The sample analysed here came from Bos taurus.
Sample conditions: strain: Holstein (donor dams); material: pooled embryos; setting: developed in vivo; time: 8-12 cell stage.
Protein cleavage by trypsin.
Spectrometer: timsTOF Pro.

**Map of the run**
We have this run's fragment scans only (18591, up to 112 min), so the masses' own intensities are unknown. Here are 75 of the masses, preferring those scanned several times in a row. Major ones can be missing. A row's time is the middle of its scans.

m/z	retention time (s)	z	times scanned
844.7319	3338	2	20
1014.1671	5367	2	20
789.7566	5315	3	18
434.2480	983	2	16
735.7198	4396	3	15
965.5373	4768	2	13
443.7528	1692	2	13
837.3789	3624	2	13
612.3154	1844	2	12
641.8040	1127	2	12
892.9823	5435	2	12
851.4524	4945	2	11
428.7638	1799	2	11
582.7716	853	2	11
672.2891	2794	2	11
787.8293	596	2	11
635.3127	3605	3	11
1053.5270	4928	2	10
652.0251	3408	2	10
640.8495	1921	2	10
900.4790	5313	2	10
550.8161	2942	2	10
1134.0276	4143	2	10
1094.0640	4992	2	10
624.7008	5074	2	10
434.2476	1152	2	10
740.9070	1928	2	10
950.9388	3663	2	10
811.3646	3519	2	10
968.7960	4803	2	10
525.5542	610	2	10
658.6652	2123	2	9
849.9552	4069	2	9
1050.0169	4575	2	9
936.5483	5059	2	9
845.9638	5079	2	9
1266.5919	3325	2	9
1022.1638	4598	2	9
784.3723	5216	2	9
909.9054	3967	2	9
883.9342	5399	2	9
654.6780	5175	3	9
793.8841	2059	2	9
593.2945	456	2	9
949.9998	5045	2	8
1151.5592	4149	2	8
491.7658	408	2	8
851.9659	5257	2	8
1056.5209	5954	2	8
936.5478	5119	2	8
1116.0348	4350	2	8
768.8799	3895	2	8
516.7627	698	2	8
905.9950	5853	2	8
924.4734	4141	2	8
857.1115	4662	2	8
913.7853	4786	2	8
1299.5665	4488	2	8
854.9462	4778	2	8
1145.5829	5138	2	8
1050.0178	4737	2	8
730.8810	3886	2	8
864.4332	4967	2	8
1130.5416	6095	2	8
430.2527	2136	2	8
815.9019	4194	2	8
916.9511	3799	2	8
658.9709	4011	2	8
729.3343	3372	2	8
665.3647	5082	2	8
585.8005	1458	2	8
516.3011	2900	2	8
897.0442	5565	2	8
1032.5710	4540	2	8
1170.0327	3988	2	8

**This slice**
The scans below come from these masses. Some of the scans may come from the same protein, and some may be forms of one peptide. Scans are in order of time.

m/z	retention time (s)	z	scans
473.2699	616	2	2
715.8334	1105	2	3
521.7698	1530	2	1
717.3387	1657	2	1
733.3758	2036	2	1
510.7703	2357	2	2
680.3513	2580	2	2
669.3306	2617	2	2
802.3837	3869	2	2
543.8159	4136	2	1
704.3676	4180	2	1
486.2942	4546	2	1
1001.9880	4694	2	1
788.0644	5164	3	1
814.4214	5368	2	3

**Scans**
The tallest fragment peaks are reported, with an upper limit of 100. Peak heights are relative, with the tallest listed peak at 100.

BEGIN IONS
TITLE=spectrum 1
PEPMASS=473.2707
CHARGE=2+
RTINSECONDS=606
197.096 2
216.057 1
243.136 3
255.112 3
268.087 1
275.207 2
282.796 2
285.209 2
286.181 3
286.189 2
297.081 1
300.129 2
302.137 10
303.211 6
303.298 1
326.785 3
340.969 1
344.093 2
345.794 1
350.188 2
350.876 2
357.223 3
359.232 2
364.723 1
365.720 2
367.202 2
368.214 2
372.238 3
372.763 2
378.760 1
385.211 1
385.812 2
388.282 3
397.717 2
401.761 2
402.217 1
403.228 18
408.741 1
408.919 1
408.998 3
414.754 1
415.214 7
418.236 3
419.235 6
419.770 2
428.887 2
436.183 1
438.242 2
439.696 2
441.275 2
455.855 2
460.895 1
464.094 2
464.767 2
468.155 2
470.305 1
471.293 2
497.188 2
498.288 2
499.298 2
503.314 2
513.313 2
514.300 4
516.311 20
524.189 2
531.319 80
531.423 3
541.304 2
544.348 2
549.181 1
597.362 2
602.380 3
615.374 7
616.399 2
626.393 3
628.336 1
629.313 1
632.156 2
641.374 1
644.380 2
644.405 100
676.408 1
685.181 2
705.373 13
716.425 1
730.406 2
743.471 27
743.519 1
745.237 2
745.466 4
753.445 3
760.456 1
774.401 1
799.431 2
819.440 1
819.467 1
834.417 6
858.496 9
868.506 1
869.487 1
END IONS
Fragment annotation: 303.21 -> y2 +RK | 418.24 -> y3 +D | 531.32 -> y4 +L | 644.41 -> y5 +I | 743.47 -> y6 +V | 372.24 -> y6++ | 858.50 -> y7 +D | 415.21 -> b4 | 513.31 -> y4-H2O | 626.39 -> y5-H2O
Call: SDVILDRK
Match confidence: 0.99

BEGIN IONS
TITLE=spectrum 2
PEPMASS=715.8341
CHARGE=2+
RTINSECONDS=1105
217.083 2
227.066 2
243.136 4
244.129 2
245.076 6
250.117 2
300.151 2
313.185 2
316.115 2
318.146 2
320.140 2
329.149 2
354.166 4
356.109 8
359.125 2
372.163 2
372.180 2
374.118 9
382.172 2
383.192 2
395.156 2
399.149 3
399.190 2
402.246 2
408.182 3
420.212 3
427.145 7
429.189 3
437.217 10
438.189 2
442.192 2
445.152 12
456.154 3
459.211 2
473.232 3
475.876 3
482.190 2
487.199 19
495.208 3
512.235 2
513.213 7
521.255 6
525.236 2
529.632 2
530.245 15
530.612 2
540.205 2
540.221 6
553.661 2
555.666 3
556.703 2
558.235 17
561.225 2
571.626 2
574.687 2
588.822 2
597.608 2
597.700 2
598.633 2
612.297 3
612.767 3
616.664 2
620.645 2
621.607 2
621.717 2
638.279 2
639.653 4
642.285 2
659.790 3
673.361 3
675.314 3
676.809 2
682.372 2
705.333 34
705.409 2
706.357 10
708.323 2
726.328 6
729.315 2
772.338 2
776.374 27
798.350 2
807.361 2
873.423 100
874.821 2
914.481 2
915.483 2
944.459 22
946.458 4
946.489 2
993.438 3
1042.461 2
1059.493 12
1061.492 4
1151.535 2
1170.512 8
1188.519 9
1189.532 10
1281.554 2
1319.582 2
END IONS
Fragment annotation: 420.21 -> y4 | 521.26 -> y5 +T | 705.33 -> y7 +PS | 776.37 -> y8 +A | 873.42 -> y9 +P | 437.22 -> y9++ | 944.46 -> y10 +A | 1059.49 -> y11 +D | 530.25 -> y11++ | 1188.52 -> y12 +E | 243.14 -> b2 +IE | 372.18 -> b3 +E | 487.20 -> b4 +D | 558.24 -> b5 +A | 726.33 -> b7 +PA | 244.13 -> y2-H2O | 1042.46 -> y11-NH3 | 1170.51 -> y12-H2O | 354.17 -> b3-H2O | 540.22 -> b5-H2O | 708.32 -> b7-H2O | 993.44 -> b10-H2O | 1151.54 -> b12-H2O | 227.07 -> internal-ED-H2O | 245.08 -> internal-ED | 356.11 -> internal-EED-H2O | 374.12 -> internal-EED | 445.15 -> internal-EEDA | 1189.53 -> y12 M+1
Call: IEEDAPAPSTSADK
Match confidence: 0.99

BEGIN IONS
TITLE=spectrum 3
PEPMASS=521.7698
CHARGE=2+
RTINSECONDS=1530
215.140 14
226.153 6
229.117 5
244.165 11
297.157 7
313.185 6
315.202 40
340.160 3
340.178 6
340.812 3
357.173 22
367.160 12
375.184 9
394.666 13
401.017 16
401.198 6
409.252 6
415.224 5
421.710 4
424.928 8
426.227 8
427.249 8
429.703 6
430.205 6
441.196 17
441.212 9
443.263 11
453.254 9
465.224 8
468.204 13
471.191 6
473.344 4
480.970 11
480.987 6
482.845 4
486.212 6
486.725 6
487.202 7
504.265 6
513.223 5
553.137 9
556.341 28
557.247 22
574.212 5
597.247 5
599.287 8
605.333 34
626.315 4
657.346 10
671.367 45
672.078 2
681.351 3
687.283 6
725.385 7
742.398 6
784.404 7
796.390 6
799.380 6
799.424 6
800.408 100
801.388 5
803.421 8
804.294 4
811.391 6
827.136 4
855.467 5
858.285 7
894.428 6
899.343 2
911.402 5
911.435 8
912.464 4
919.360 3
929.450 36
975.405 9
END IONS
Fragment annotation: 244.17 -> y2 +PK | 315.20 -> y3 +A | 443.26 -> y4 +Q | 556.34 -> y5 +L | 671.37 -> y6 +D | 800.41 -> y7 +E | 929.45 -> y8 +E | 465.22 -> y8++ | 487.20 -> b4 | 799.38 -> b7 +LQA | 226.15 -> y2-H2O | 426.23 -> y4-NH3 | 911.44 -> y8-H2O | 215.14 -> a2 | 229.12 -> internal-DL | 313.19 -> internal-LQA | 357.17 -> internal-DLQ
Call: LEEDLQAPK
Match confidence: 0.99

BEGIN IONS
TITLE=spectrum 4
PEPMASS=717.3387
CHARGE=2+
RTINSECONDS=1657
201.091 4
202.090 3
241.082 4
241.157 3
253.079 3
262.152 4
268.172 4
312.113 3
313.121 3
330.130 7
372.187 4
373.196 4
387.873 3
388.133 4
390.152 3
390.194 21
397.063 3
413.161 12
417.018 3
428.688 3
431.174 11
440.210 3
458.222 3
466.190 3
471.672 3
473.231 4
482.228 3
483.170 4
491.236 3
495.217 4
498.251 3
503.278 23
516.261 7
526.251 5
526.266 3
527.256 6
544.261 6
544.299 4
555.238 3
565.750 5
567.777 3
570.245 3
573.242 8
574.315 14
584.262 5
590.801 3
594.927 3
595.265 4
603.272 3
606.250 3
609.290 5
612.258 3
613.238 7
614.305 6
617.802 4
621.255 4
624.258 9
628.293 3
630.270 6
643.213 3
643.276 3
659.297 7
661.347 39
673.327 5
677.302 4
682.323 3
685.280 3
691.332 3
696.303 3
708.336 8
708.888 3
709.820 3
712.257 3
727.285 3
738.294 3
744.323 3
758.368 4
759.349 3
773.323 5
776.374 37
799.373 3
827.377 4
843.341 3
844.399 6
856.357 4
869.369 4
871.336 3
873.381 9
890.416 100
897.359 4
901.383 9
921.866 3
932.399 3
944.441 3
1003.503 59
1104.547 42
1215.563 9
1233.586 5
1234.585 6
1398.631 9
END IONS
Fragment annotation: 390.19 -> y3 +ENK | 503.28 -> y4 +L | 574.32 -> y5 +A | 661.35 -> y6 +S | 776.37 -> y7 +D | 890.42 -> y8 +N | 1003.50 -> y9 +L | 1104.55 -> y10 +T | 1233.59 -> y11 +E | 330.13 -> b3 +AEE | 431.17 -> b4 +T | 544.26 -> b5 +L | 773.32 -> b7 +ND | 372.19 -> y3-H2O | 758.37 -> y7-H2O | 759.35 -> y7-NH3 | 873.38 -> y8-NH3 | 312.11 -> b3-H2O | 413.16 -> b4-H2O | 526.25 -> b5-H2O | 516.26 -> a5 | 708.34 -> precursor-H2O++ | 458.22 -> internal-ETLN | 1234.59 -> y11 M+1
Call: AEETLNDSALENK
Match confidence: 0.99

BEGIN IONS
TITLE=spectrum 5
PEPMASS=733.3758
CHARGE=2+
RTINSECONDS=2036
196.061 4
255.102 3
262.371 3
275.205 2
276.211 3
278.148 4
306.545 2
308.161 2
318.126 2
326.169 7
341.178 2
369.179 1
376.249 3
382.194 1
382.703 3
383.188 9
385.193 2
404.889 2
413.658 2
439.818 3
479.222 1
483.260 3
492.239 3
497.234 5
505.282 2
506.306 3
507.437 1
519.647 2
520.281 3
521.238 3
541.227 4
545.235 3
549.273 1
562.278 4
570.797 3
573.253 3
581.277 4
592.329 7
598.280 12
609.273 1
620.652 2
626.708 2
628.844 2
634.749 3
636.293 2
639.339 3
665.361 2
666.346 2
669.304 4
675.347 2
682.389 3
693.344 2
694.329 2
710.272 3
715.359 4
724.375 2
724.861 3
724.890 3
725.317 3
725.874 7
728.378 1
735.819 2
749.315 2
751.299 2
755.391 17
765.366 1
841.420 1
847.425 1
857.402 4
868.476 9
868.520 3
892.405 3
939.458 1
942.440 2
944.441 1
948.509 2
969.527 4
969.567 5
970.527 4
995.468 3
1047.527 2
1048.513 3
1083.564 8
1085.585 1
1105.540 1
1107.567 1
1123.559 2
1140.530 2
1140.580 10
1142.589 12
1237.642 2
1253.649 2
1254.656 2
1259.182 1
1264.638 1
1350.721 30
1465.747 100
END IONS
Fragment annotation: 275.21 -> y2 +KK | 376.25 -> y3 +T | 592.33 -> y5 +SE | 755.39 -> y6 +Y | 868.48 -> y7 +I | 969.53 -> y8 +T | 1083.56 -> y9 +N | 1140.58 -> y10 +G | 570.80 -> y10++ | 1350.72 -> y12 +PL | 326.17 -> b3 +DPL | 383.19 -> b4 +G | 497.23 -> b5 +N | 598.28 -> b6 +T | 1123.56 -> y10-NH3 | 562.28 -> y10-NH3++ | 308.16 -> b3-H2O | 479.22 -> b5-H2O | 694.33 -> b7-NH3 | 857.40 -> b8-NH3 | 944.44 -> b9-NH3 | 724.38 -> precursor-H2O++ | 724.86 -> precursor-NH3++ | 1465.75 -> precursor | 318.13 -> internal-SET | 970.53 -> y8 M+1
Call: DPLGNTIYSETKK
Match confidence: 0.99

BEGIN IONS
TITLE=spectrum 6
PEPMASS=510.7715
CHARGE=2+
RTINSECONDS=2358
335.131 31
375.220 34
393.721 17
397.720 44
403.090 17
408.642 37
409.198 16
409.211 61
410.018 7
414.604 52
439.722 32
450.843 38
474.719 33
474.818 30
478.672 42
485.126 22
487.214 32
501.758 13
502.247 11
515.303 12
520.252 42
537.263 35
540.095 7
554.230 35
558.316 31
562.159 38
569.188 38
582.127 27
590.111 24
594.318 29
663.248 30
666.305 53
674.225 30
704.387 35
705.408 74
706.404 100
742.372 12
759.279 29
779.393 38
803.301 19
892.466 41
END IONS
Fragment annotation: 409.21 -> y3 +FDK | 537.26 -> y4 +Q | 666.31 -> y5 +E | 779.39 -> y6 +L | 892.47 -> y7 +L | 594.32 -> b5-H2O | 742.37 -> b6-NH3 | 501.76 -> precursor-H2O++ | 502.25 -> precursor-NH3++
Call: QLLEQFDK
Match confidence: 0.99

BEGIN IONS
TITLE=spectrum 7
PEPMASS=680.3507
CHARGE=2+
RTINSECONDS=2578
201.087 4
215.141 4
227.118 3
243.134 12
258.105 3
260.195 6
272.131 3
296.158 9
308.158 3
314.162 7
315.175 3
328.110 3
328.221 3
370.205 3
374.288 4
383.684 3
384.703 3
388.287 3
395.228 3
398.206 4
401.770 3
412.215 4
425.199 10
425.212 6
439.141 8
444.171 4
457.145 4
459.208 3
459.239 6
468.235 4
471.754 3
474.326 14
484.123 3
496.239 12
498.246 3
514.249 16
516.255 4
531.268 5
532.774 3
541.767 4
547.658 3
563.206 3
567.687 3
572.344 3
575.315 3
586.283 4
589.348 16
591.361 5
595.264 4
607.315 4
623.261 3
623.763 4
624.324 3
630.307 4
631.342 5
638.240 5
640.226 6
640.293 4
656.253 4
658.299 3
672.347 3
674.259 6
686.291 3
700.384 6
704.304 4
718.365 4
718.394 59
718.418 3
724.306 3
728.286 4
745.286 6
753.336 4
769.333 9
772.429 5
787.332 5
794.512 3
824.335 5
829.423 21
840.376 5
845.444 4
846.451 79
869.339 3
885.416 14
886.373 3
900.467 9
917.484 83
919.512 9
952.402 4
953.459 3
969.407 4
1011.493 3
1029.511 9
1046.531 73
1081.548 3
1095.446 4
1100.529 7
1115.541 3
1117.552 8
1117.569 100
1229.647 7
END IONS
Fragment annotation: 260.20 -> y2 +LK | 474.33 -> y4 +TI | 589.35 -> y5 +D | 718.39 -> y6 +E | 846.45 -> y7 +Q | 917.48 -> y8 +A | 1046.53 -> y9 +E | 1117.57 -> y10 +A | 243.13 -> b2 +EL | 514.25 -> b5 +AEA | 886.37 -> b8 +QED | 700.38 -> y6-H2O | 829.42 -> y7-NH3 | 900.47 -> y8-NH3 | 1029.51 -> y9-NH3 | 1100.53 -> y10-NH3 | 607.32 -> y11-NH3++ | 296.16 -> b3-H2O | 425.20 -> b4-H2O | 496.24 -> b5-H2O | 753.34 -> b7-H2O | 869.34 -> b8-NH3 | 969.41 -> b9-H2O | 215.14 -> a2 | 201.09 -> internal-AE | 258.11 -> internal-QE | 328.22 -> internal-TIL | 444.17 -> internal-AQED | 459.21 -> internal-EDTI
Call: ELAEAQEDTILK
Match confidence: 0.99

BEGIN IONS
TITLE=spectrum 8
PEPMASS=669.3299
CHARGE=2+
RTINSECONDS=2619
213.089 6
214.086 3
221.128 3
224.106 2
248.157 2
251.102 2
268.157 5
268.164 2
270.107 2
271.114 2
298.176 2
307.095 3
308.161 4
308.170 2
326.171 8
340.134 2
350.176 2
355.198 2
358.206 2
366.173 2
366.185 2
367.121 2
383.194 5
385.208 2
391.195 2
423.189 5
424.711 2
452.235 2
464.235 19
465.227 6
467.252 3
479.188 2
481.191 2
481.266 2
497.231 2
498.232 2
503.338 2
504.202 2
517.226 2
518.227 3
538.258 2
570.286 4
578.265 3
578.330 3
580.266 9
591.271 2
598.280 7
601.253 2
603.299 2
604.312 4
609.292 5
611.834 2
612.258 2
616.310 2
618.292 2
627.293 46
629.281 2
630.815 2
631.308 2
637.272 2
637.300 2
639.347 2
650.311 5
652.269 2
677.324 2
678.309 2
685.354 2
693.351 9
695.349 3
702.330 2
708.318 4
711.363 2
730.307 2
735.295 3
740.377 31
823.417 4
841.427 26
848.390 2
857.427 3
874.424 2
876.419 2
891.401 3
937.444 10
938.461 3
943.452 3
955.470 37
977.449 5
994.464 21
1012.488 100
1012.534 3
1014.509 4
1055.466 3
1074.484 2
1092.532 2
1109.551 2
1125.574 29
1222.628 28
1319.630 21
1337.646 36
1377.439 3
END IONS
Against scan 5, this peptide measures about 128.09 Da lighter. Recurring here: scan 5's b3, b4, b5 and b6. Moved by the same mass: that scan's y3 to 248.16 (y2 here), y5 to 464.24 (y4 here), y6 to 627.29 (y5 here), y7 to 740.38 (y6 here), y8 to 841.43 (y7 here).
Fragment annotation: 248.16 -> y2 +TK | 464.24 -> y4 +SE | 627.29 -> y5 +Y | 740.38 -> y6 +I | 841.43 -> y7 +T | 955.47 -> y8 +N | 1012.49 -> y9 +G | 1125.57 -> y10 +L | 1222.63 -> y11 +P | 213.09 -> b2 +DP | 326.17 -> b3 +L | 383.19 -> b4 +G | 497.23 -> b5 +N | 598.28 -> b6 +T | 711.36 -> b7 +I | 874.42 -> b8 +Y | 609.29 -> y5-H2O | 823.42 -> y7-H2O | 937.44 -> y8-H2O | 994.46 -> y9-H2O | 498.23 -> y9-NH3++ | 603.30 -> y11-NH3++ | 308.16 -> b3-H2O | 580.27 -> b6-H2O | 693.35 -> b7-H2O | 943.45 -> b9-H2O | 298.18 -> a3 | 355.20 -> a4 | 570.29 -> a6 | 1337.65 -> precursor | 251.10 -> internal-YS | 268.16 -> internal-PLG | 481.19 -> internal-YSET
Call: DPLGNTIYSETK
Match confidence: 0.99

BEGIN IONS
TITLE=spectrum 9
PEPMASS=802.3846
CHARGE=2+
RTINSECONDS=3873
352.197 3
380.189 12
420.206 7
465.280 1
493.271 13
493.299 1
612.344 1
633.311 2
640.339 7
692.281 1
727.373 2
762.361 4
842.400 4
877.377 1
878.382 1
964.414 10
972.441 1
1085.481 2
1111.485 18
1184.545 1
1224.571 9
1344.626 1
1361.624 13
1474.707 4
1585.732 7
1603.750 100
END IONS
Fragment annotation: 420.21 -> y4 | 633.31 -> y6 +NV | 762.36 -> y7 +E | 877.38 -> y8 +D | 964.41 -> y9 +S | 1111.49 -> y10 +F | 1224.57 -> y11 +L | 1361.62 -> y12 +H | 1474.71 -> y13 +L | 380.19 -> b3 +(ac)-SLH | 493.27 -> b4 +L | 640.34 -> b5 +F | 727.37 -> b6 +S | 842.40 -> b7 +D | 1085.48 -> b9 +EN | 1184.55 -> b10 +V | 352.20 -> a3 | 465.28 -> a4 | 612.34 -> a5 | 1603.75 -> precursor | 878.38 -> y8 M+1
Call: (ac)-SLHLFSDENVTGDK
Match confidence: 0.99

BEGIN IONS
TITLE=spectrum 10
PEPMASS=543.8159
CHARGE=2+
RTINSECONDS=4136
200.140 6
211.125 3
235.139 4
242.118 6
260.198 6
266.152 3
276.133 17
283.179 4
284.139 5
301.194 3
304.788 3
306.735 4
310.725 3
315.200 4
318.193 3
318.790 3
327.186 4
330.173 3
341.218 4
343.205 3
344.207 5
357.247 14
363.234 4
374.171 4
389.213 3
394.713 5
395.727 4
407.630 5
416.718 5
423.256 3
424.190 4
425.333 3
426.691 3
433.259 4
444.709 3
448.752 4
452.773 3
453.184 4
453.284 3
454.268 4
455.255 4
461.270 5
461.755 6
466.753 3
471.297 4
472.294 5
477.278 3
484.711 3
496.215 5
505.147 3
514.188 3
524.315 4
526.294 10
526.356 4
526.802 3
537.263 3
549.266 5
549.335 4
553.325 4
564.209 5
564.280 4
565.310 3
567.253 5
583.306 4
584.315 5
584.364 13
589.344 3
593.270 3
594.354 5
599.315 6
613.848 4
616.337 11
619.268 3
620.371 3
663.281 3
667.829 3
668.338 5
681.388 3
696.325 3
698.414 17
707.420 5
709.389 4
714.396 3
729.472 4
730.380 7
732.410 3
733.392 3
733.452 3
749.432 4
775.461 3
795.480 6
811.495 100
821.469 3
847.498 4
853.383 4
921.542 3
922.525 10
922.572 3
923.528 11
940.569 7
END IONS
Fragment annotation: 260.20 -> y2 +LK | 357.25 -> y3 +P | 471.30 -> y4 +N | 584.36 -> y5 +L | 698.41 -> y6 +N | 811.50 -> y7 +L | 276.13 -> b2 +FQ | 389.21 -> b3 +L | 616.34 -> b5 +NL | 730.38 -> b6 +N | 454.27 -> y4-NH3 | 681.39 -> y6-NH3 | 599.32 -> b5-NH3 | 341.22 -> internal-LNL | 455.26 -> internal-LNLN
Call: FQLNLNPLK
Match confidence: 0.98

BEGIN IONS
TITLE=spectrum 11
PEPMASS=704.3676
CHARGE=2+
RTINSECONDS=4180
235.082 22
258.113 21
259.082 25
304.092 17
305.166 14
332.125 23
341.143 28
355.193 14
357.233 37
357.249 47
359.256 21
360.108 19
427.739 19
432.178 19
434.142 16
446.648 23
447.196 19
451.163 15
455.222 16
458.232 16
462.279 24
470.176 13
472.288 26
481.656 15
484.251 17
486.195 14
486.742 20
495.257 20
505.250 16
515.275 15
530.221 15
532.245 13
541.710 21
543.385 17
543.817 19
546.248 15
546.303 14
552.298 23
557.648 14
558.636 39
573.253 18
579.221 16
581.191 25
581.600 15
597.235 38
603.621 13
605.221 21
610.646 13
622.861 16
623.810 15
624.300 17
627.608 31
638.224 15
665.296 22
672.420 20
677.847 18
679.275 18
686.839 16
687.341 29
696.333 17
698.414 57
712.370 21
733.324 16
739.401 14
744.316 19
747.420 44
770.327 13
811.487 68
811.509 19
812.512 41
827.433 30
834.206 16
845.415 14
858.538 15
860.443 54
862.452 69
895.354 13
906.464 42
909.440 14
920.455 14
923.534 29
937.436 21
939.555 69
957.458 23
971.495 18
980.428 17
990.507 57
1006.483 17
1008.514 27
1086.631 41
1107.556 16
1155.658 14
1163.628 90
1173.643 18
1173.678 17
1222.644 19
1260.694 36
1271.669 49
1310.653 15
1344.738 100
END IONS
Against scan 10, this peptide measures about 321.10 Da heavier. The peaks in common include that scan's y3, y6 and y7. Shifted by that mass: that scan's b2 to 597.24 (b5 here), b5 to 937.44 (b8 here).
Fragment annotation: 357.25 -> y3 +PLK | 698.41 -> y6 +NLN | 811.51 -> y7 +L | 939.56 -> y8 +Q | 1086.63 -> y9 +F | 543.82 -> y9++ | 1173.68 -> y10 +S | 1260.69 -> y11 +S | 597.24 -> b5 | 937.44 -> b8 +LNL | 1155.66 -> y10-H2O | 304.09 -> b3-H2O | 451.16 -> b4-H2O | 579.22 -> b5-H2O
Call: M(ox)SSFQLNLNPLK
Match confidence: 0.99

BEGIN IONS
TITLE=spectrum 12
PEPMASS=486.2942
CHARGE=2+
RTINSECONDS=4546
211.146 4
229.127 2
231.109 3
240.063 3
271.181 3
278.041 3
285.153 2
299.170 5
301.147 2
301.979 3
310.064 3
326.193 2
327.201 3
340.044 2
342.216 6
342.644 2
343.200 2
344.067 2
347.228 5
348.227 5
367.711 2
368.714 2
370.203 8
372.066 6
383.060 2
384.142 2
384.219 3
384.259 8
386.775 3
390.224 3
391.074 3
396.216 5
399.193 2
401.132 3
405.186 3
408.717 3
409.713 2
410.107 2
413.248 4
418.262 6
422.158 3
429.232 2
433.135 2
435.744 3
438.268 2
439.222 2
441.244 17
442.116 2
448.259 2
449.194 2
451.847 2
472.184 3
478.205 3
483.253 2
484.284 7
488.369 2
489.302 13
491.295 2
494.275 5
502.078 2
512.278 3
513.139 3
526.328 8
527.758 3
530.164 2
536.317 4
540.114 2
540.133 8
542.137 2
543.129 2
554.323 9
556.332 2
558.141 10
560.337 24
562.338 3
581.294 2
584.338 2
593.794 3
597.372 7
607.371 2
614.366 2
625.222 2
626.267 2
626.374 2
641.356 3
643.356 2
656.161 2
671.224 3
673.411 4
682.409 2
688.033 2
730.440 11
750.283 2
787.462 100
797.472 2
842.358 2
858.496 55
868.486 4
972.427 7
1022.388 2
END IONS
Fragment annotation: 347.23 -> y3 +ISK | 418.26 -> y4 +A | 489.30 -> y5 +A | 560.34 -> y6 +A | 673.41 -> y7 +I | 730.44 -> y8 +G | 787.46 -> y9 +G | 858.50 -> y10 +A | 299.17 -> b4 | 554.32 -> b7 +IAA | 536.32 -> b7-H2O | 526.33 -> a7 | 327.20 -> internal-IAAA
Call: LAGGIAAAISK
Match confidence: 0.99

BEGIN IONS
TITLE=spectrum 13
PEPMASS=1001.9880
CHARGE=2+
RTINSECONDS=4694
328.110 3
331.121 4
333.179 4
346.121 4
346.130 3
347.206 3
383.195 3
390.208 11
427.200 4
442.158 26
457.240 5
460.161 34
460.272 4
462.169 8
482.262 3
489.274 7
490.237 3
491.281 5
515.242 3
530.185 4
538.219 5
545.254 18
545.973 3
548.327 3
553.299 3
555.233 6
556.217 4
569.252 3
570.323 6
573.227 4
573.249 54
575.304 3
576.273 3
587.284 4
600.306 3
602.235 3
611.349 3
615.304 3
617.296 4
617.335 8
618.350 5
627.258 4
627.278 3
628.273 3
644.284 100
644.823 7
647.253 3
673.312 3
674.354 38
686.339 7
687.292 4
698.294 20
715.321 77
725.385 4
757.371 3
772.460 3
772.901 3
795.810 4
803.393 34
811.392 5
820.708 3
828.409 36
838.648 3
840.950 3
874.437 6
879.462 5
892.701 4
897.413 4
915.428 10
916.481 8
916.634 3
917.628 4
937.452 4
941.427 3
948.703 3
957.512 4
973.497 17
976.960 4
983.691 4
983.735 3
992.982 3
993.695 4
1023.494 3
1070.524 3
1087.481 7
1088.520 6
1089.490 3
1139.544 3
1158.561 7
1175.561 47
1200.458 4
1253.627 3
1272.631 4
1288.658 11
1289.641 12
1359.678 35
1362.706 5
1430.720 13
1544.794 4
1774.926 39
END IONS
Fragment annotation: 390.21 -> y4 | 489.27 -> y5 +V | 617.34 -> y6 +Q | 674.35 -> y7 +G | 803.39 -> y8 +E | 916.48 -> y9 +L | 973.50 -> y10 +G | 1088.52 -> y11 +D | 1175.56 -> y12 +S | 1288.66 -> y13 +L | 644.82 -> y13++ | 1359.68 -> y14 +A | 1430.72 -> y15 +A | 937.45 -> y19++ | 346.12 -> b3 +(ac)-SES | 460.16 -> b4 +N | 573.25 -> b5 +L | 644.28 -> b6 +A | 715.32 -> b7 +A | 828.41 -> b8 +L | 915.43 -> b9 +S | 1087.48 -> b11 +DG | 600.31 -> y6-NH3 | 1070.52 -> y11-H2O | 328.11 -> b3-H2O | 442.16 -> b4-H2O | 555.23 -> b5-H2O | 556.22 -> b5-NH3 | 627.26 -> b6-NH3 | 698.29 -> b7-NH3 | 811.39 -> b8-NH3 | 897.41 -> b9-H2O | 545.25 -> a5 | 992.98 -> precursor-H2O++ | 331.12 -> internal-ESN
Call: (ac)-SESNLAALSDGLEGQVSGAR
Match confidence: 0.99

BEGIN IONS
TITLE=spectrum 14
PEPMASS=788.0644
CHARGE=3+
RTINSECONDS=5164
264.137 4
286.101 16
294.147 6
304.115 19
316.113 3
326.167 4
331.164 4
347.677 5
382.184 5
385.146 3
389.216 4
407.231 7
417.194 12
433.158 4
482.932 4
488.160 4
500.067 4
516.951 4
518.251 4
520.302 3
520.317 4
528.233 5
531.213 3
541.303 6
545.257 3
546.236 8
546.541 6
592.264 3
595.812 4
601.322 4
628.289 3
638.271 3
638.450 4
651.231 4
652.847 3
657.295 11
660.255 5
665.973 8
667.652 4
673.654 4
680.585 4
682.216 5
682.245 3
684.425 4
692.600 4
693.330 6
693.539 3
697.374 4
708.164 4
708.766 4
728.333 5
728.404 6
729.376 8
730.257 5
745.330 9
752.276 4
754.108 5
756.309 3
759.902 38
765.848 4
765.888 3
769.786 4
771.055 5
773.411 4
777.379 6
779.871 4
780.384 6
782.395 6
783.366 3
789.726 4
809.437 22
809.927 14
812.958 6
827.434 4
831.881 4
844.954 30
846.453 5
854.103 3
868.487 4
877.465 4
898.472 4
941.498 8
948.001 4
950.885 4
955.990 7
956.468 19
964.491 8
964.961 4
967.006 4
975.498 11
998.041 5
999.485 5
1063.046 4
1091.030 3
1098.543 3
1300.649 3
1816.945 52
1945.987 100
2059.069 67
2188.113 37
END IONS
Fragment annotation: 294.15 -> y2 +M(ox)K | 407.23 -> y3 +L | 520.32 -> y4 +L | 595.81 -> y10++ | 759.90 -> y13++ +QSL | 809.44 -> y14++ +V | 844.95 -> y15++ +A | 1816.95 -> y16 +Q | 1945.99 -> y17 +E | 2059.07 -> y18 +I | 2188.11 -> y19 +E | 304.12 -> b3 +SSE | 417.19 -> b4 +I | 546.24 -> b5 +E | 745.33 -> b7 +QA | 684.43 -> y6-CH4SO | 964.49 -> y17-H2O++ | 286.10 -> b3-H2O | 528.23 -> b5-H2O | 782.40 -> precursor-NH3+++
Call: SSEIEQAVQSLDRNGIDLLM(ox)K
Match confidence: 0.99

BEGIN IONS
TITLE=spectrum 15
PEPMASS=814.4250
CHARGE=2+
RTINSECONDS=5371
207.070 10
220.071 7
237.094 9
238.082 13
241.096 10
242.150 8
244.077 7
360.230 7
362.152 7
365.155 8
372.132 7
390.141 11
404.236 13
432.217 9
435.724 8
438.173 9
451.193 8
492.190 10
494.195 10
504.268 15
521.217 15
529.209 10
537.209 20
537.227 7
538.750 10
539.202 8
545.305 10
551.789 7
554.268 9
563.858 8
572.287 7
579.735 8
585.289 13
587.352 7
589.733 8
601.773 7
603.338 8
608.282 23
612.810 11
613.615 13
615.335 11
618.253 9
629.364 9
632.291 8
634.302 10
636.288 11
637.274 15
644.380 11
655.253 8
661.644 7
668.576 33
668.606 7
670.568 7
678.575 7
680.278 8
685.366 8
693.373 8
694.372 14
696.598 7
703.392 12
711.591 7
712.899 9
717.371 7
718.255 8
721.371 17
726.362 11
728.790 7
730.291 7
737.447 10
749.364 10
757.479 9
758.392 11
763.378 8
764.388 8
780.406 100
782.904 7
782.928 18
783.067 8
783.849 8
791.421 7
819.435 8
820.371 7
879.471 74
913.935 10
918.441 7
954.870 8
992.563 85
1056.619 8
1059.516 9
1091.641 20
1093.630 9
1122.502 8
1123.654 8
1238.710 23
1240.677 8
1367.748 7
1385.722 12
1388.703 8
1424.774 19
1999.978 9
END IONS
Fragment annotation: 504.27 -> y4 | 780.41 -> y6 +LY | 879.47 -> y7 +V | 992.56 -> y8 +L | 1091.64 -> y9 +V | 1238.71 -> y10 +F | 390.14 -> b5 | 537.21 -> b6 +F | 636.29 -> b7 +V | 749.36 -> b8 +L | 763.38 -> y6-NH3 | 703.39 -> y13-H2O++ | 244.08 -> b3-H2O | 372.13 -> b5-H2O | 685.37 -> b8-CH4SO | 608.28 -> a7 | 721.37 -> a8 | 360.23 -> internal-FVL
Call: GM(ox)GGAFVLVLYDEIK
Match confidence: 0.45
Competing matches: GM(ox)GGAFVLVLYDELK (confidence 0.45)
I/L variants: identical fragment masses.

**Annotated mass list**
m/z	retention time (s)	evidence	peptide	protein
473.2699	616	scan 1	SDVILDRK	C10H15orf48
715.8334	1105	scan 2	IEEDAPAPSTSADK	NASP
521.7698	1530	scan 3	LEEDLQAPK	MAGE domain-containing protein (G3MYS0)
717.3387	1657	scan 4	AEETLNDSALENK	NASP
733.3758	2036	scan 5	DPLGNTIYSETKK	TMED3
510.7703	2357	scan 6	QLLEQFDK	HACL1
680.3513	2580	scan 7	ELAEAQEDTILK	ATP5ME
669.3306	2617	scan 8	DPLGNTIYSETK	TMED3
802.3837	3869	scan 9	(ac)-SLHLFSDENVTGDK	TACC3
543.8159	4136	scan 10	FQLNLNPLK	SYPL1
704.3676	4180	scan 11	M(ox)SSFQLNLNPLK	SYPL1
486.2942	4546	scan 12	LAGGIAAAISK	SLC25A6
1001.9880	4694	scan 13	(ac)-SESNLAALSDGLEGQVSGAR	HACL1
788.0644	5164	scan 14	SSEIEQAVQSLDRNGIDLLM(ox)K	ARPC5L
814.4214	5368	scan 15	GM(ox)GGAFVLVLYDEIK (I or L uncertain)	SLC25A6 (or a close relative)

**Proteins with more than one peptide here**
- Scans 2 and 4: 2 peptides of Nuclear autoantigenic sperm protein (NASP, Q2T9P4). These scans cover residues 21-34 and 479-491 of its 777 residues.
- Scans 5 and 8: 2 peptides of Transmembrane emp24 protein transport domain containing 3 (TMED3, A2VDW4). These scans cover residues 72-84 of its 218 residues.
- Scans 6 and 13: 2 peptides of 2-hydroxyacyl-CoA lyase 1 (HACL1, F1MVP8). These scans cover residues 2-21 and 334-341 of its 581 residues.
- Scans 10 and 11: 2 peptides of Synaptophysin like 1 (SYPL1, A0A3S5ZPC1). These scans cover residues 60-71 of its 297 residues.
- Scans 12 and 15: 2 peptides of ADP/ATP translocase 3 (SLC25A6, P32007). These scans cover residues 13-23 and 281-295 of its 298 residues. 1 of the peptides could also come from a close relative.